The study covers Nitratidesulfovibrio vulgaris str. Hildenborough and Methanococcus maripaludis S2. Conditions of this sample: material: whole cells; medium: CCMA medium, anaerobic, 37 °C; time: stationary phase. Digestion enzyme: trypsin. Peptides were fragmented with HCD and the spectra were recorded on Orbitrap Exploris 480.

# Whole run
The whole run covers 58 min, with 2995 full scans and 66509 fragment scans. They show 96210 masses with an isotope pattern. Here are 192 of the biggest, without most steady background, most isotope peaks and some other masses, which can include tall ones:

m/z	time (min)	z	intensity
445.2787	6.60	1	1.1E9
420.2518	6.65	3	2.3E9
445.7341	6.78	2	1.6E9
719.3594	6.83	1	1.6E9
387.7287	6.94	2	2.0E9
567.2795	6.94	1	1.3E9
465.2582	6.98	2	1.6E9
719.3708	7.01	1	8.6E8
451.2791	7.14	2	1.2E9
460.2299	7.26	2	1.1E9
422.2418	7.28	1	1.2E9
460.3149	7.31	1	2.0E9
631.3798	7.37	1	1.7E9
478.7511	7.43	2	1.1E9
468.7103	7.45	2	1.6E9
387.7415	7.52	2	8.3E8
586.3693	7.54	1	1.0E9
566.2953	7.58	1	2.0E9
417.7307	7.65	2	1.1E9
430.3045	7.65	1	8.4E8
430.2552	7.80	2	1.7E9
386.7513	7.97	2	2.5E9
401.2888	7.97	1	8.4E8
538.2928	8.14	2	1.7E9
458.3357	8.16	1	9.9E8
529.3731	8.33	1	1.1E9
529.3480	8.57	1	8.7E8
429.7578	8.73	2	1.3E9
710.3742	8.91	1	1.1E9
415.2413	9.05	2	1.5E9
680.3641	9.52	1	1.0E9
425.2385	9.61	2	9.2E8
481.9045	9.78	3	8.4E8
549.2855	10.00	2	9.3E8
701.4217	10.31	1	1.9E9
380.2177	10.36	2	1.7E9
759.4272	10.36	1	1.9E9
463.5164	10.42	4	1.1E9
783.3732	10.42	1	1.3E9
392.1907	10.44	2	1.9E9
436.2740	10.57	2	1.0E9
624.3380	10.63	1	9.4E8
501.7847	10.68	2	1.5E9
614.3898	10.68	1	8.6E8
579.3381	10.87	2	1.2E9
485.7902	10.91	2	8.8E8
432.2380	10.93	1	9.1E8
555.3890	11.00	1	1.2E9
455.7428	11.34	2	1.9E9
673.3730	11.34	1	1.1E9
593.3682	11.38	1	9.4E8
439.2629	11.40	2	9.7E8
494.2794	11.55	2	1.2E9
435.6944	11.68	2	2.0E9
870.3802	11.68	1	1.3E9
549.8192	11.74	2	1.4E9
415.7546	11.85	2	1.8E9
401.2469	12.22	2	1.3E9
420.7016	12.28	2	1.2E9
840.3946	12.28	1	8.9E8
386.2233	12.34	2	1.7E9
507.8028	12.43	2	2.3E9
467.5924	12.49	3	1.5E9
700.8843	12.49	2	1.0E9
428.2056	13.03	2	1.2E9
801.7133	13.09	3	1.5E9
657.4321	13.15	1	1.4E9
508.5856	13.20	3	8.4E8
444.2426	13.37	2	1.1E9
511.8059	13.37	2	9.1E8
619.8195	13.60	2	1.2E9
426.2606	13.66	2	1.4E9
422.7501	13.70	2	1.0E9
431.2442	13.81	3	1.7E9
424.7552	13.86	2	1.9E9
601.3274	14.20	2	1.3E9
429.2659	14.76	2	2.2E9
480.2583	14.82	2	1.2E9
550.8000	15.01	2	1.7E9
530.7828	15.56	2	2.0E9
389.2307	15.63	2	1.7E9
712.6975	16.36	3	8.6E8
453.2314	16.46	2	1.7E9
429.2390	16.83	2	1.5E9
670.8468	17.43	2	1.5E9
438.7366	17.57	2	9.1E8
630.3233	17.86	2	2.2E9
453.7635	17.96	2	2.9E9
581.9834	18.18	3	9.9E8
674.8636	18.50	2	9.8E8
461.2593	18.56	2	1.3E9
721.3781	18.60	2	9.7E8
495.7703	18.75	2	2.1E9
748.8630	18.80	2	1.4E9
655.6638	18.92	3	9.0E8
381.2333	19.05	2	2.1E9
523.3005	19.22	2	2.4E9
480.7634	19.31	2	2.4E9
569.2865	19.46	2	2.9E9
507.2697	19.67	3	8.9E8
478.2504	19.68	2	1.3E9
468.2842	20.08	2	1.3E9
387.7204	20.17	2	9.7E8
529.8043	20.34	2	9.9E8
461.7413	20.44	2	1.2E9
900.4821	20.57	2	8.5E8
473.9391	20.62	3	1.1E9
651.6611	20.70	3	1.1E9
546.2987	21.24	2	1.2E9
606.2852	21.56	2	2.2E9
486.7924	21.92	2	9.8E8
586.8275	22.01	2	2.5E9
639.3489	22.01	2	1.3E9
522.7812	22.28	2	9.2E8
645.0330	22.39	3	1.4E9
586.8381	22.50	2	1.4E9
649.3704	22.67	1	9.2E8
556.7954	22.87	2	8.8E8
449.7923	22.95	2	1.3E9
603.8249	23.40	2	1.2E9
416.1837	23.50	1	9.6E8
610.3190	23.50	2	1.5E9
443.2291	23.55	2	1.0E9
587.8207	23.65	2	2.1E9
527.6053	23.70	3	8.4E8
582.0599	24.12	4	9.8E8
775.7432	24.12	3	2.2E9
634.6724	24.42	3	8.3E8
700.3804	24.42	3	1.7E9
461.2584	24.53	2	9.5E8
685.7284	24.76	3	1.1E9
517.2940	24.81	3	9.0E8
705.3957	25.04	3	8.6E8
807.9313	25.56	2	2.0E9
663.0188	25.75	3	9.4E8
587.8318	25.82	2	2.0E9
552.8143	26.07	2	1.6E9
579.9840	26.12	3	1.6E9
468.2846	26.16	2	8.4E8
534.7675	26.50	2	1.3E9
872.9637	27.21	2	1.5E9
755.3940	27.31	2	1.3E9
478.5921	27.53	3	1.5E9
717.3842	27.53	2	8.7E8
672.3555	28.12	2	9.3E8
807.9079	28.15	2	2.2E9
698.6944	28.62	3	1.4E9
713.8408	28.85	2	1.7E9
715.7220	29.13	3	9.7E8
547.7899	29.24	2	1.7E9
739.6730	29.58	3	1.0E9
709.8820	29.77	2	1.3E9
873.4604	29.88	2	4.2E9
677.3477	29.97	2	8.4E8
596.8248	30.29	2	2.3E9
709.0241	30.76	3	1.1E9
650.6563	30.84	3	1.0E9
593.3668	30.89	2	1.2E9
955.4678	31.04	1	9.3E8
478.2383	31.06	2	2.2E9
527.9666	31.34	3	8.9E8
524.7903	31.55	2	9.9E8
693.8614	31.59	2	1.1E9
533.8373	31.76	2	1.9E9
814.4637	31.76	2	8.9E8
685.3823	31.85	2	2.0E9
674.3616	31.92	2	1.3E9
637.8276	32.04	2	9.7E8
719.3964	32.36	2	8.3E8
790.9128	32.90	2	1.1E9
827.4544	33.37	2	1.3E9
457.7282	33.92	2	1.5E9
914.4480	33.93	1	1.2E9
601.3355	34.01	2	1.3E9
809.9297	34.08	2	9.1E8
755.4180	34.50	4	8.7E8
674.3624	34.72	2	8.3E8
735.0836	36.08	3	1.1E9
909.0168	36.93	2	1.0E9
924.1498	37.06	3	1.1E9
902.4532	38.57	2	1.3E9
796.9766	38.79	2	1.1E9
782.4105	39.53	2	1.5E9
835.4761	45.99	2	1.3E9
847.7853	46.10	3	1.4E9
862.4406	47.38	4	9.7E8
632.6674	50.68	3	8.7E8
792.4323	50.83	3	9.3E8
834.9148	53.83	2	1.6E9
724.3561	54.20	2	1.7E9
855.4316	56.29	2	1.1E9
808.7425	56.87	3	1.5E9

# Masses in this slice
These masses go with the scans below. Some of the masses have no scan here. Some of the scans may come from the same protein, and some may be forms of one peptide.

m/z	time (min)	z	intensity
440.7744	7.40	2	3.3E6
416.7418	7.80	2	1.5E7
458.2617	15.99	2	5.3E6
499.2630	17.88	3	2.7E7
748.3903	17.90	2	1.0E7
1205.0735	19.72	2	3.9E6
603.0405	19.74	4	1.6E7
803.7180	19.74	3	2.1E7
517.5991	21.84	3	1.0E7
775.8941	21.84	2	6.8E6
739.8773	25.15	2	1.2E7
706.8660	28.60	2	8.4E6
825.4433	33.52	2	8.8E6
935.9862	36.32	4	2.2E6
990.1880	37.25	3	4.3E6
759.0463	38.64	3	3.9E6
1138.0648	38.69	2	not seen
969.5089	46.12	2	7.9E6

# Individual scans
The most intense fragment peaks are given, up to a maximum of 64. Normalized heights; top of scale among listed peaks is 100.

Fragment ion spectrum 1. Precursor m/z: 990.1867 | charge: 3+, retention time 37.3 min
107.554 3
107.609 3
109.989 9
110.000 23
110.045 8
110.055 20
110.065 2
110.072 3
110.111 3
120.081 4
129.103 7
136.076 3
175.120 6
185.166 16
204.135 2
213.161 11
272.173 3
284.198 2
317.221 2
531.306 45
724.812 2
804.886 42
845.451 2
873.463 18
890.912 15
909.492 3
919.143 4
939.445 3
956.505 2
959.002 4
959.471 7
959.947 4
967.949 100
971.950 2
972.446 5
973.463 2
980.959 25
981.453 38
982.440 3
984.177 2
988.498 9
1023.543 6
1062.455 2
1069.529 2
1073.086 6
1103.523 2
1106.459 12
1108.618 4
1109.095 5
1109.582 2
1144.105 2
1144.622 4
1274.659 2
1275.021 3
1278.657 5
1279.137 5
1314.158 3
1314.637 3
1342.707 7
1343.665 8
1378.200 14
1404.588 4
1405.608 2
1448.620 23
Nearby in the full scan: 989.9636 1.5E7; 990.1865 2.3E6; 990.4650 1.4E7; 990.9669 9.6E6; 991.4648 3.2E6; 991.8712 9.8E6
First choice: none found

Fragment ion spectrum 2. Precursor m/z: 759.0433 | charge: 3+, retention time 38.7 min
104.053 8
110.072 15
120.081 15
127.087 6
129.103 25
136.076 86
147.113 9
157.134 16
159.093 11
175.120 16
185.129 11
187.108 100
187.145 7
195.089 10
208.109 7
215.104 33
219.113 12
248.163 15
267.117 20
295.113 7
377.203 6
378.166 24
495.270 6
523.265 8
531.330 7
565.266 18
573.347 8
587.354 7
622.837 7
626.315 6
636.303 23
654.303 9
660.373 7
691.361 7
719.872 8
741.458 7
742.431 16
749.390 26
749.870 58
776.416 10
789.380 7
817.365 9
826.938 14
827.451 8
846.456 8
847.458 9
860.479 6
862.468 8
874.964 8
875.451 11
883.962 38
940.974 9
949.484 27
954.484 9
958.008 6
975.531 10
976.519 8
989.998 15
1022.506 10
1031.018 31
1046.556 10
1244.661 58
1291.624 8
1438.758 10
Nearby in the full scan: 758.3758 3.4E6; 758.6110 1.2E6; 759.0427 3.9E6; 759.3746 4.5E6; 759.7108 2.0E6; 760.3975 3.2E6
First choice: DVYMNTLGHPGDLILAGMETK (prob. 99%)
Marked peaks: 104.053 [immonium M], 110.072 [immonium H], 129.103 [y1-H2O], 136.076 [immonium Y], 147.113 [y1], 157.134 [LA-CO internal], 185.129 [LA internal], 187.108 [a2], 195.089 [GH internal], 215.104 [b2], 248.163 [y2], 267.117 [YM-CO internal], 295.113 [YM internal], 377.203 [y3], 378.166 [b3], 565.266 [y5], 622.837 [y12^2], 636.303 [y6], 691.361 [y13^2], 719.872 [y14^2], 749.390 [y7], 776.416 [y15^2], 826.938 [y16^2], 862.468 [y8], 874.964 [y17-H2O^2], 875.451 [b17-H2O^2], 883.962 [y17^2], 940.974 [y18-NH3^2], 949.484 [y18^2], 1022.506 [y19-NH3^2], 1031.018 [y19^2], 1244.661 [y12], 1438.758 [y14]

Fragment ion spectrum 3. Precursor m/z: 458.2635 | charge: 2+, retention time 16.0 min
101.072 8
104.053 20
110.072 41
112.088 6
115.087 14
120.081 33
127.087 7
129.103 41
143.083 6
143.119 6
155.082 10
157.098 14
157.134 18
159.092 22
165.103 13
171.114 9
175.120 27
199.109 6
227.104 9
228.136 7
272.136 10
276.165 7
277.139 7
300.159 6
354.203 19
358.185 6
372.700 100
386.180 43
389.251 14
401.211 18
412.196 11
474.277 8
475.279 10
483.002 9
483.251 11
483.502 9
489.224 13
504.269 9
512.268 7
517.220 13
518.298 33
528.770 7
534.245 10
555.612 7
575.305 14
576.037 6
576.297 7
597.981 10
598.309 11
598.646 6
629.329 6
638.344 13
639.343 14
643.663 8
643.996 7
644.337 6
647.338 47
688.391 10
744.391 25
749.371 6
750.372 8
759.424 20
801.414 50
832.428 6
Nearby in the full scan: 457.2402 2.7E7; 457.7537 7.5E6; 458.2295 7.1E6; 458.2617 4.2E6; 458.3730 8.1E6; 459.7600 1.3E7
First choice: GVALAVEEK (prob. 90%)
Marked peaks: 129.103 [a2], 157.098 [b2], 228.136 [b3], 504.269 [y4], 575.305 [y5], 688.391 [y6], 759.424 [y7]
Likely also present: LGPEEITR (2+, m/z 457.75): 171.114 [b2], 175.120 [y1], 389.251 [y3], 518.298 [y4], 647.338 [y5], 744.391 [y6], 801.414 [y7]

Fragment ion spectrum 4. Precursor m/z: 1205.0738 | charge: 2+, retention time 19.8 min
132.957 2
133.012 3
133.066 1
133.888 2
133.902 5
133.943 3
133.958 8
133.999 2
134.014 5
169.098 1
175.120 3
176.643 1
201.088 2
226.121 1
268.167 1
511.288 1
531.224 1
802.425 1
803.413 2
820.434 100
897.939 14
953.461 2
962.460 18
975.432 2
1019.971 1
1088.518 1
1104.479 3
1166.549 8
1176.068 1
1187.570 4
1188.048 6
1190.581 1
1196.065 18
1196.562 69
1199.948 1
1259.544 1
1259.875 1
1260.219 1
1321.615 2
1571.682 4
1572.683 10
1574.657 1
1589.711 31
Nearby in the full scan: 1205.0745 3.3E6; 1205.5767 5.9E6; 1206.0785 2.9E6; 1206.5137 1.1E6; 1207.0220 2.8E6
First choice: QNKDEPGYRPMSADPGSSVAFR (prob. 90%)
Marked peaks: 175.120 [y1], 802.425 [y8-H2O], 803.413 [y8-NH3], 820.434 [y8], 897.939 [y17^2], 953.461 [y18-H2O^2], 962.460 [y18^2], 1019.971 [y19^2], 1088.518 [b9], 1196.065 [precursor-H2O^2], 1196.562 [precursor-NH3^2], 1321.615 [y13], 1572.683 [b14-NH3], 1589.711 [b14]

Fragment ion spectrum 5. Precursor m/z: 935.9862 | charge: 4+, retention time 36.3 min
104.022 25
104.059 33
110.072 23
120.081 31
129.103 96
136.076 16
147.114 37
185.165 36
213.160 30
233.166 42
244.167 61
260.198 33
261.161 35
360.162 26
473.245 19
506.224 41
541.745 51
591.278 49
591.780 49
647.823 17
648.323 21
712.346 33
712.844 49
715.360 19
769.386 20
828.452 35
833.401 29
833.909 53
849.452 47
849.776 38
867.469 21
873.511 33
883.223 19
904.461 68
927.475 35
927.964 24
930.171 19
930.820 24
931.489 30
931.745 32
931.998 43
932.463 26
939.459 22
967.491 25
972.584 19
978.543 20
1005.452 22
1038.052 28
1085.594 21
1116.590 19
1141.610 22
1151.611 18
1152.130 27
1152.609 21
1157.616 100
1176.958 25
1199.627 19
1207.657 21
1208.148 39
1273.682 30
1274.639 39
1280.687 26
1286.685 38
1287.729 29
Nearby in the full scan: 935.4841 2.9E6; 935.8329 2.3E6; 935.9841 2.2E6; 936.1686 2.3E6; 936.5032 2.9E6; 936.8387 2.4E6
First choice: not identified

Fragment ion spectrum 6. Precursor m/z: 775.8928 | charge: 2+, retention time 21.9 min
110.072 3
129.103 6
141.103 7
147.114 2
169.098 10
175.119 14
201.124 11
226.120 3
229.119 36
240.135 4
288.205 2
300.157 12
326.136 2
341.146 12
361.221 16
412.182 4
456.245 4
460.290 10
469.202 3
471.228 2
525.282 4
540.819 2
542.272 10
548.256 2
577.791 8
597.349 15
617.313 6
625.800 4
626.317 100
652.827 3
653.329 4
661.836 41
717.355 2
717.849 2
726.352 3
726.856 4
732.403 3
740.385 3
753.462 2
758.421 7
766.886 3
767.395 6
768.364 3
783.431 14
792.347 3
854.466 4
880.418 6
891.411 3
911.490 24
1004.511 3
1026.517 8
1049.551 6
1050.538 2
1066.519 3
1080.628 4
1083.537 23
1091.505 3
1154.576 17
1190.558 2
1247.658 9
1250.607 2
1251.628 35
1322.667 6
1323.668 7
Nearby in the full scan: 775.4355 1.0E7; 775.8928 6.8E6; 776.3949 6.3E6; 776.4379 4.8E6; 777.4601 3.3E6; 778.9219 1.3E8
First choice: VEAPAGDGAWHVSVR (prob. 99%)
Marked peaks: 110.072 [immonium H], 141.103 [AP-CO internal], 169.098 [AP internal], 175.119 [y1], 201.124 [a2], 226.120 [PAG internal], 229.119 [b2], 240.135 [APA internal], 300.157 [b3], 341.146 [PAGD internal], 361.221 [y3], 456.245 [y8^2], 460.290 [y4], 542.272 [y10^2], 577.791 [y11^2], 597.349 [y5], 617.313 [y12-H2O^2], 626.317 [y12^2], 652.827 [y13-H2O^2], 653.329 [y13-NH3^2], 661.836 [y13^2], 717.355 [y14-H2O^2], 717.849 [y14-NH3^2], 726.352 [y14^2], 726.856 [y14^2 13C], 766.886 [precursor-H2O^2], 783.431 [y6], 854.466 [y7], 911.490 [y8], 1026.517 [y9], 1066.519 [y10-NH3], 1083.537 [y10], 1091.505 [b11], 1154.576 [y11], 1190.558 [b12], 1251.628 [y12], 1322.667 [y13], 1323.668 [y13 13C]

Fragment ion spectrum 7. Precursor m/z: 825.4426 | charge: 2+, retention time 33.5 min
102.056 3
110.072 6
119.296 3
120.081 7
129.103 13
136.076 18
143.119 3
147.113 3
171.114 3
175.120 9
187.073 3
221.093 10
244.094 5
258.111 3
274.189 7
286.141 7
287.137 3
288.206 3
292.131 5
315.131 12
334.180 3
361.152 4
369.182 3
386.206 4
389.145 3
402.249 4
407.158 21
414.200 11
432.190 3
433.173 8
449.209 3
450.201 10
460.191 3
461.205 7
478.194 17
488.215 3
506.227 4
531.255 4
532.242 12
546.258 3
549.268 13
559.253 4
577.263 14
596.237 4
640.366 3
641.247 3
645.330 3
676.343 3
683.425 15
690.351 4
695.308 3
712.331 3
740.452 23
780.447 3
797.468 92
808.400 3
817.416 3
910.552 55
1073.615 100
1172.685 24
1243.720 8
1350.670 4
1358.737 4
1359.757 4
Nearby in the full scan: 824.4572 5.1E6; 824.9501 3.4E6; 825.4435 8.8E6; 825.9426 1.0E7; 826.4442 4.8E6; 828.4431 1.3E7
First choice: YGADAVYLGGPALNLR (prob. 99%)
Marked peaks: 136.076 [immonium Y], 143.119 [AV-CO internal], 171.114 [AV internal], 175.120 [y1], 187.073 [AD internal], 221.093 [b2], 244.094 [GAD internal], 258.111 [ADA internal], 286.141 [DAV internal], 288.206 [y2], 292.131 [b3], 315.131 [GADA internal], 334.180 [AVY internal], 389.145 [b4-H2O], 402.249 [y3], 407.158 [b4], 449.209 [DAVY internal], 450.201 [a5], 478.194 [b5], 549.268 [a6], 559.253 [b6-H2O], 577.263 [b6], 683.425 [y6], 740.452 [y7], 780.447 [y8-NH3], 797.468 [y8], 910.552 [y9], 1073.615 [y10], 1172.685 [y11], 1243.720 [y12]

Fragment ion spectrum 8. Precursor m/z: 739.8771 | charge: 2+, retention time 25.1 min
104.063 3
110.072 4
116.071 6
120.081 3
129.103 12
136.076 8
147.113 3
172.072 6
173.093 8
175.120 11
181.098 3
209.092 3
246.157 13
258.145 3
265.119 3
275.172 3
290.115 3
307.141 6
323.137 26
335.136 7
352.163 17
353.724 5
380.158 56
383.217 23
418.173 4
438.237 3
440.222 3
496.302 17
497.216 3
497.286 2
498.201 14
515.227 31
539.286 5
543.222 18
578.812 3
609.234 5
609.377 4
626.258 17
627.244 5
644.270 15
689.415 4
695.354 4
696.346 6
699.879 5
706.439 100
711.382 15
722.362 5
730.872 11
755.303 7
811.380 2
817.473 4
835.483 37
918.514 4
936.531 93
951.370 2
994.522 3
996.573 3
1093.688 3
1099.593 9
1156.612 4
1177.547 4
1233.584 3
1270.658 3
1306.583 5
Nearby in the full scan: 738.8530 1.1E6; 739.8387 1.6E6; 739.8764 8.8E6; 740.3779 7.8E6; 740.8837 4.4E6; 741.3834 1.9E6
First choice: [Gln->pyro-Glu]-QPNGYTEPILHAR (prob. 99%)
Marked peaks: 110.072 [immonium H], 136.076 [immonium Y], 172.072 [NG internal], 175.120 [y1], 181.098 [a2], 209.092 [b2], 246.157 [y2], 265.119 [YT internal], 323.137 [b3], 335.136 [NGY internal], 352.163 [a4], 353.724 [y6^2], 380.158 [b4], 383.217 [y3], 496.302 [y4], 515.227 [a5], 543.222 [b5], 578.812 [y10^2], 626.258 [b6-H2O], 627.244 [b6-NH3], 644.270 [b6], 689.415 [y6-NH3], 706.439 [y6], 730.872 [precursor-H2O^2], 755.303 [b7-H2O], 817.473 [y7-H2O], 835.483 [y7], 918.514 [y8-H2O], 936.531 [y8], 1099.593 [y9], 1156.612 [y10], 1270.658 [y11]

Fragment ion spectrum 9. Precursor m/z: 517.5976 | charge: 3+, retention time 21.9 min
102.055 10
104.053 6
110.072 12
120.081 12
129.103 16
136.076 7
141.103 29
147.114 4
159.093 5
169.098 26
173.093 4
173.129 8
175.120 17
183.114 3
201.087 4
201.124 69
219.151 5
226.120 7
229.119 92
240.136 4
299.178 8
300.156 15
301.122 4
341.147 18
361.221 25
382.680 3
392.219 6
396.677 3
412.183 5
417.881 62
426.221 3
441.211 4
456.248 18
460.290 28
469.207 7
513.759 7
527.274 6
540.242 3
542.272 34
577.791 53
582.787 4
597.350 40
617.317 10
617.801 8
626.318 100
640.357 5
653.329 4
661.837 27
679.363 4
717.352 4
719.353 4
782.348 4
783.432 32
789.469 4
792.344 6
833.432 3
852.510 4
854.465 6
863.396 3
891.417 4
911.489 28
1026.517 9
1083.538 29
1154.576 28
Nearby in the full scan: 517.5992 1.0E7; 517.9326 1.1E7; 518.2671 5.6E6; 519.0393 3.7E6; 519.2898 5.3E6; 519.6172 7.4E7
Same neutral mass as scan 6, at another charge and at about the same time. Shared peaks include that scan's y8^2, y9, y10, y10^2, y11, y11^2, y12^2 and y13^2.
First choice: VEAPAGDGAWHVSVR (prob. 99%)
Marked peaks: 102.055 [immonium E], 110.072 [immonium H], 141.103 [AP-CO internal], 159.093 [immonium W], 169.098 [AP internal], 173.093 [EA-CO internal], 175.120 [y1], 201.087 [EA internal], 201.124 [a2], 226.120 [PAG internal], 229.119 [b2], 240.136 [APA internal], 299.178 [y5^2], 300.156 [b3], 341.147 [PAGD internal], 361.221 [y3], 392.219 [y6^2], 417.881 [y12^3], 456.248 [y8^2], 460.290 [y4], 469.207 [PAGDGA internal], 513.759 [y9^2], 542.272 [y10^2], 577.791 [y11^2], 597.350 [y5], 617.317 [y12-H2O^2], 617.801 [y12-NH3^2], 626.318 [y12^2], 653.329 [y13-NH3^2], 661.837 [y13^2], 717.352 [y14-H2O^2], 783.432 [y6], 854.465 [y7], 911.489 [y8], 1026.517 [y9], 1083.538 [y10], 1154.576 [y11]

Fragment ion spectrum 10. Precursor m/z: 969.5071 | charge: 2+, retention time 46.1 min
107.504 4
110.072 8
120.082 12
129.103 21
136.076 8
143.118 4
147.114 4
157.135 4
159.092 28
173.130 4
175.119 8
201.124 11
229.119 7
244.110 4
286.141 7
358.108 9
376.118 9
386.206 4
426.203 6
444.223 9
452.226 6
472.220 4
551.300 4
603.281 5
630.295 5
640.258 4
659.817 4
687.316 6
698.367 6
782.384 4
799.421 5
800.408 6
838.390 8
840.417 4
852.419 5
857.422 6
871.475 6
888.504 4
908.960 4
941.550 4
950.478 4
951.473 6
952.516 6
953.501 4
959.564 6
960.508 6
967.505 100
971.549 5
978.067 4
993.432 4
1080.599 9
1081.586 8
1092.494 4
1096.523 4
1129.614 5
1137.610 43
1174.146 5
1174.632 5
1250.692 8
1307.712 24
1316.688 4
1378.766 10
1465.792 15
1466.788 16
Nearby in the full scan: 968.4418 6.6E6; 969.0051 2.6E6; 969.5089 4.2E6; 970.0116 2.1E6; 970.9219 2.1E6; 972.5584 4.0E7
First choice: no reliable match
A peptide near this m/z would explain some peaks: DLGWSAGLGIPATFVNYR (2+, m/z 969.00): 175.119 [y1], 229.119 [b2], 286.141 [b3], 452.226 [y3], 472.220 [b4], 698.367 [y5], 967.505 [y8], 1137.610 [y10], 1250.692 [y11], 1307.712 [y12]

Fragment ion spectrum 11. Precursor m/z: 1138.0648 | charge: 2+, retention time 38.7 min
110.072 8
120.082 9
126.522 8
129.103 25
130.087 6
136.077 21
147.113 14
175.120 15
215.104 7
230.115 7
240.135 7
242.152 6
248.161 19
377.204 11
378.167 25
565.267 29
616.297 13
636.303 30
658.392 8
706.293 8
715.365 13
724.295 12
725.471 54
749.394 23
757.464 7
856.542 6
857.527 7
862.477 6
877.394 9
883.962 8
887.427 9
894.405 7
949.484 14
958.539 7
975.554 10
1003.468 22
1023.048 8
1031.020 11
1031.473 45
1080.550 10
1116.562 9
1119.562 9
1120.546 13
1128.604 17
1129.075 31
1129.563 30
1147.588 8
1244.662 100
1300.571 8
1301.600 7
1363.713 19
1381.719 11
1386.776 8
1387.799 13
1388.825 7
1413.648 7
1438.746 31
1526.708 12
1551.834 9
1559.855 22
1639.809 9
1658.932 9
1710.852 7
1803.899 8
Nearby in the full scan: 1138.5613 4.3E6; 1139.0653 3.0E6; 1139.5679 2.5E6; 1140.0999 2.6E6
Same neutral mass as scan 2, in a different charge state and at about the same time. Shared peaks include that scan's y6, y7, y8, y12, y14, y17^2, y18^2 and y19^2.
First choice: DVYMNTLGHPGDLILAGMETK (prob. 99%)
Marked peaks: 110.072 [immonium H], 129.103 [y1-H2O], 130.087 [y1-NH3], 136.077 [immonium Y], 147.113 [y1], 215.104 [b2], 242.152 [LAG internal], 248.161 [y2], 377.204 [y3], 378.167 [b3], 565.267 [y5], 636.303 [y6], 706.293 [b6-H2O], 724.295 [b6], 749.394 [y7], 862.477 [y8], 883.962 [y17^2], 894.405 [b8], 949.484 [y18^2], 958.539 [y9-NH3], 975.554 [y9], 1003.468 [a9], 1031.020 [y19^2], 1031.473 [b9], 1080.550 [y20^2], 1129.075 [precursor-H2O^2], 1129.563 [precursor-NH3^2], 1147.588 [y11], 1244.662 [y12], 1300.571 [b12], 1363.713 [y13-H2O], 1381.719 [y13], 1413.648 [b13], 1438.746 [y14], 1526.708 [b14], 1551.834 [y15], 1639.809 [b15], 1710.852 [b16]

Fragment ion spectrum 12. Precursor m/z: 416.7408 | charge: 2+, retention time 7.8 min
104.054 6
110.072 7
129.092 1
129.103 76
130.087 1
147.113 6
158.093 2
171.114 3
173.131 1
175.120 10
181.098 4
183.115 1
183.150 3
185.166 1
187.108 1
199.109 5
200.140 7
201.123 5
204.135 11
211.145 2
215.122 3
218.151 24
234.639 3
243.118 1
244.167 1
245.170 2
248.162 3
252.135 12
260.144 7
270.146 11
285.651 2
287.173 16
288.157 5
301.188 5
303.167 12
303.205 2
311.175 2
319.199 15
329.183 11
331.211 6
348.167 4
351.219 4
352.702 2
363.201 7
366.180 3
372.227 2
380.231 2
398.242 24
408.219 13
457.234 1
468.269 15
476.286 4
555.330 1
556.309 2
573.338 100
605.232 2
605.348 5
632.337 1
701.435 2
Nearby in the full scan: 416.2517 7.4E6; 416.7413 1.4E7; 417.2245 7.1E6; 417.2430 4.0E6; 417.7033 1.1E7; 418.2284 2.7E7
First choice: MKPISTR (prob. 90%)
Marked peaks: 104.054 [immonium M], 158.093 [y1-NH3], 175.120 [y1], 243.118 [b2-NH3], 260.144 [b2], 287.173 [y5^2], 351.219 [y6^2], 363.201 [y3], 476.286 [y4], 555.330 [y5-H2O], 556.309 [y5-NH3], 573.338 [y5], 701.435 [y6]

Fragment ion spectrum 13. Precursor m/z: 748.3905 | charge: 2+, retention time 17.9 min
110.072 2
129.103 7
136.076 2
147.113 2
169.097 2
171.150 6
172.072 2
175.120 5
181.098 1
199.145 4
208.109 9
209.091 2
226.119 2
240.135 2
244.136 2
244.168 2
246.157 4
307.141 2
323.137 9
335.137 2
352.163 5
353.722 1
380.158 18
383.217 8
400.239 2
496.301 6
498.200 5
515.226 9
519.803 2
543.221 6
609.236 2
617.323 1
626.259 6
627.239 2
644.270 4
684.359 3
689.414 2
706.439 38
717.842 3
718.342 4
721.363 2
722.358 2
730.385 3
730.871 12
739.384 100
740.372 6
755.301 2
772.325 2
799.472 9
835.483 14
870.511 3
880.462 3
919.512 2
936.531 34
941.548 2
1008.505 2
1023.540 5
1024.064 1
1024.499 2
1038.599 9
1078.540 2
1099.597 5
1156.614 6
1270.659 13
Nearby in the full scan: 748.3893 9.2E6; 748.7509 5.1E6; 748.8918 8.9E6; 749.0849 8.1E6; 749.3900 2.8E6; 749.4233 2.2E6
Against scan 8, the neutral mass is about 17.03 Da heavier. Recurring here: scan 8's y4, y6, y6^2, y7, y8, y9, y10 and y11. Shifted by that mass: scan 8's b2 to 226.119.
First choice: QPNGYTEPILHAR (prob. 99%)
Marked peaks: 110.072 [immonium H], 136.076 [immonium Y], 172.072 [NG internal], 175.120 [y1], 208.109 [b2-H2O], 209.091 [b2-NH3], 226.119 [b2], 246.157 [y2], 323.137 [b3-NH3], 335.137 [NGY internal], 353.722 [y6^2], 380.158 [b4-NH3], 383.217 [y3], 496.301 [y4], 543.221 [b5-NH3], 644.270 [b6-NH3], 684.359 [y12^2], 689.414 [y6-NH3], 706.439 [y6], 739.384 [precursor-H2O^2], 772.325 [b7-H2O], 835.483 [y7], 919.512 [y8-NH3], 936.531 [y8], 1099.597 [y9], 1156.614 [y10], 1270.659 [y11]

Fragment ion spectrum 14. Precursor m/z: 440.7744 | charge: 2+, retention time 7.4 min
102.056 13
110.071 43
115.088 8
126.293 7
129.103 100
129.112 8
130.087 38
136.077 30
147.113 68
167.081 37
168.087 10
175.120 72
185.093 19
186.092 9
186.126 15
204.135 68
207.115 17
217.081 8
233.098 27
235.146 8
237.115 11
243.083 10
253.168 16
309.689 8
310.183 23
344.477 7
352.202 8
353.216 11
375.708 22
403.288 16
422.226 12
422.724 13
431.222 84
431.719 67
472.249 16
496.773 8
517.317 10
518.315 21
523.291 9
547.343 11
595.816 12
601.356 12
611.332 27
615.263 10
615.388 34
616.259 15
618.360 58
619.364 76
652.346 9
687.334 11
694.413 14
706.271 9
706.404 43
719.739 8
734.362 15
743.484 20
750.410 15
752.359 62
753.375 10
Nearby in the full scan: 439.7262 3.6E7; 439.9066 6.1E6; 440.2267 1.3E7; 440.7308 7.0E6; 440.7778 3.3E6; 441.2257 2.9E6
First choice: none found

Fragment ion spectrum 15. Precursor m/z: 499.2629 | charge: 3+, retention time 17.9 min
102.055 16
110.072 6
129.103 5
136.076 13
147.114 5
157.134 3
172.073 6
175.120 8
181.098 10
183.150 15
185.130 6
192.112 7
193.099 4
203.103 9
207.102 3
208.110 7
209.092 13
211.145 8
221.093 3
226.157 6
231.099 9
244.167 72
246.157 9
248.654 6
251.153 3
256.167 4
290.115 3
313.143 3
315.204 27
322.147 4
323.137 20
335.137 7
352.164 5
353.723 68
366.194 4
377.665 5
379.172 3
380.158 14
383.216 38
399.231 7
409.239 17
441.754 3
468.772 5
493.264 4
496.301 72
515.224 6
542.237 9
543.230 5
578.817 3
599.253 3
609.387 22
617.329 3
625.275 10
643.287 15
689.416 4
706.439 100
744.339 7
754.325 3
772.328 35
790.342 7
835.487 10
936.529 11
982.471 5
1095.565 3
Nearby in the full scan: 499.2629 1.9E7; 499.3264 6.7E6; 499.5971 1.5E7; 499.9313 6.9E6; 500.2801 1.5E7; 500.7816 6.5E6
Same neutral mass as scan 13, in a different charge state and at about the same time. The peaks in common include that scan's y1, y2, y3, y4, y6, y6^2, y7 and y8.
First choice: QPNGYTEPILHAR (prob. 99%)
Marked peaks: 102.055 [immonium E], 110.072 [immonium H], 136.076 [immonium Y], 172.073 [NG internal], 175.120 [y1], 183.150 [PI-CO internal], 192.112 [y3^2], 193.099 [GY-CO internal], 203.103 [TE-CO internal], 208.110 [b2-H2O], 209.092 [b2-NH3], 211.145 [PI internal], 221.093 [GY internal], 231.099 [TE internal], 246.157 [y2], 248.654 [y4^2], 251.153 [LH internal], 323.137 [b3-NH3], 335.137 [NGY internal], 353.723 [y6^2], 366.194 [y3-NH3], 379.172 [b4-H2O], 380.158 [b4-NH3], 383.216 [y3], 409.239 [y7-H2O^2], 468.772 [y8^2], 493.264 [precursor-H2O^3], 496.301 [y4], 542.237 [b5-H2O], 543.230 [b5-NH3], 578.817 [y10^2], 609.387 [y5], 643.287 [b6-H2O], 689.416 [y6-NH3], 706.439 [y6], 772.328 [b7-H2O], 790.342 [b7], 835.487 [y7], 936.529 [y8], 982.471 [b9-H2O], 1095.565 [b10-H2O]

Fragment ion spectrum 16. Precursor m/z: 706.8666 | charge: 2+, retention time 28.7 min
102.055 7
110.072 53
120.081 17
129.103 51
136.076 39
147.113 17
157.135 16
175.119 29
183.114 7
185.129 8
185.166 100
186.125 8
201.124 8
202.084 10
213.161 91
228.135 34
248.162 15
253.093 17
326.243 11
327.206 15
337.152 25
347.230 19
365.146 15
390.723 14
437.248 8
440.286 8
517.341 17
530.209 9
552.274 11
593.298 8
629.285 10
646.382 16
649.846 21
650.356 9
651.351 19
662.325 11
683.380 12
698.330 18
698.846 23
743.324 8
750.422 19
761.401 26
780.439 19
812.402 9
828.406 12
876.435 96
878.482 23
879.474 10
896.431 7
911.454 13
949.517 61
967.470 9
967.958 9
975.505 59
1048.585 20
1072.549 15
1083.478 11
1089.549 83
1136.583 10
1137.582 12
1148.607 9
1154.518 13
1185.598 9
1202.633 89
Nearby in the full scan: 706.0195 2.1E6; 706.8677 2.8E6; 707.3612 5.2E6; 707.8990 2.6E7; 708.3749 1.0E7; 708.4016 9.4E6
First choice: SGGYVAQVVDVYR (prob. 99%)
Marked peaks: 136.076 [immonium Y], 175.119 [y1], 202.084 [b3], 337.152 [a4], 365.146 [b4], 437.248 [y3], 552.274 [y4], 651.351 [y5], 750.422 [y6], 878.482 [y7], 949.517 [y8], 1048.585 [y9]

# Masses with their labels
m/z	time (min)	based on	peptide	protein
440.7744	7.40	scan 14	no label	-
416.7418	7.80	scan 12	MKPISTR	DVU_0624
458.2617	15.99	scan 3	GVALAVEEK	Peptidase, U32 family (Q72EC4)
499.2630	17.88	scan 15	QPNGYTEPILHAR	glcB
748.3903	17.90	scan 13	QPNGYTEPILHAR	glcB
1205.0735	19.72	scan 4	QNKDEPGYRPMSADPGSSVAFR	glcB
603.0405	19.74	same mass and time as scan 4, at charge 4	QNKDEPGYRPMSADPGSSVAFR	glcB
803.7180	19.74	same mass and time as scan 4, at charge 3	QNKDEPGYRPMSADPGSSVAFR	glcB
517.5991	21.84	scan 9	VEAPAGDGAWHVSVR	Peptidase, U32 family (Q72EC4)
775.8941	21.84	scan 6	VEAPAGDGAWHVSVR	Peptidase, U32 family (Q72EC4)
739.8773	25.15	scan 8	[Gln->pyro-Glu]-QPNGYTEPILHAR	glcB
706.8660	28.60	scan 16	SGGYVAQVVDVYR	Peptidase, U32 family (Q72EC4)
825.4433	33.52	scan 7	YGADAVYLGGPALNLR	Peptidase, U32 family (Q72EC4)
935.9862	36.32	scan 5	no label	-
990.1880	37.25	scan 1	no label	-
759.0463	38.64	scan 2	DVYMNTLGHPGDLILAGMETK	DVU_0624
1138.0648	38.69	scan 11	DVYMNTLGHPGDLILAGMETK	DVU_0624
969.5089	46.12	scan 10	no label	-

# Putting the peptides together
- Scans 2, 11 and 12: 2 peptides of Cytochrome c nitrite reductase subunit NrfH (DVU_0624, Q72EF4, Nitratidesulfovibrio vulgaris). These scans cover residues 89-109 and 148-154 of its 159 residues.
- Scans 3, 6, 7, 9 and 16: 4 peptides of Peptidase, U32 family (DVU_0654, Q72EC4, Nitratidesulfovibrio vulgaris). These scans cover residues 23-38, 204-212, 263-275 and 332-346 of its 408 residues.
- Scans 4, 8, 13 and 15: 2 peptides of Malate synthase G (glcB, Q72E78, Nitratidesulfovibrio vulgaris). These scans cover residues 673-694 and 706-718 of its 729 residues.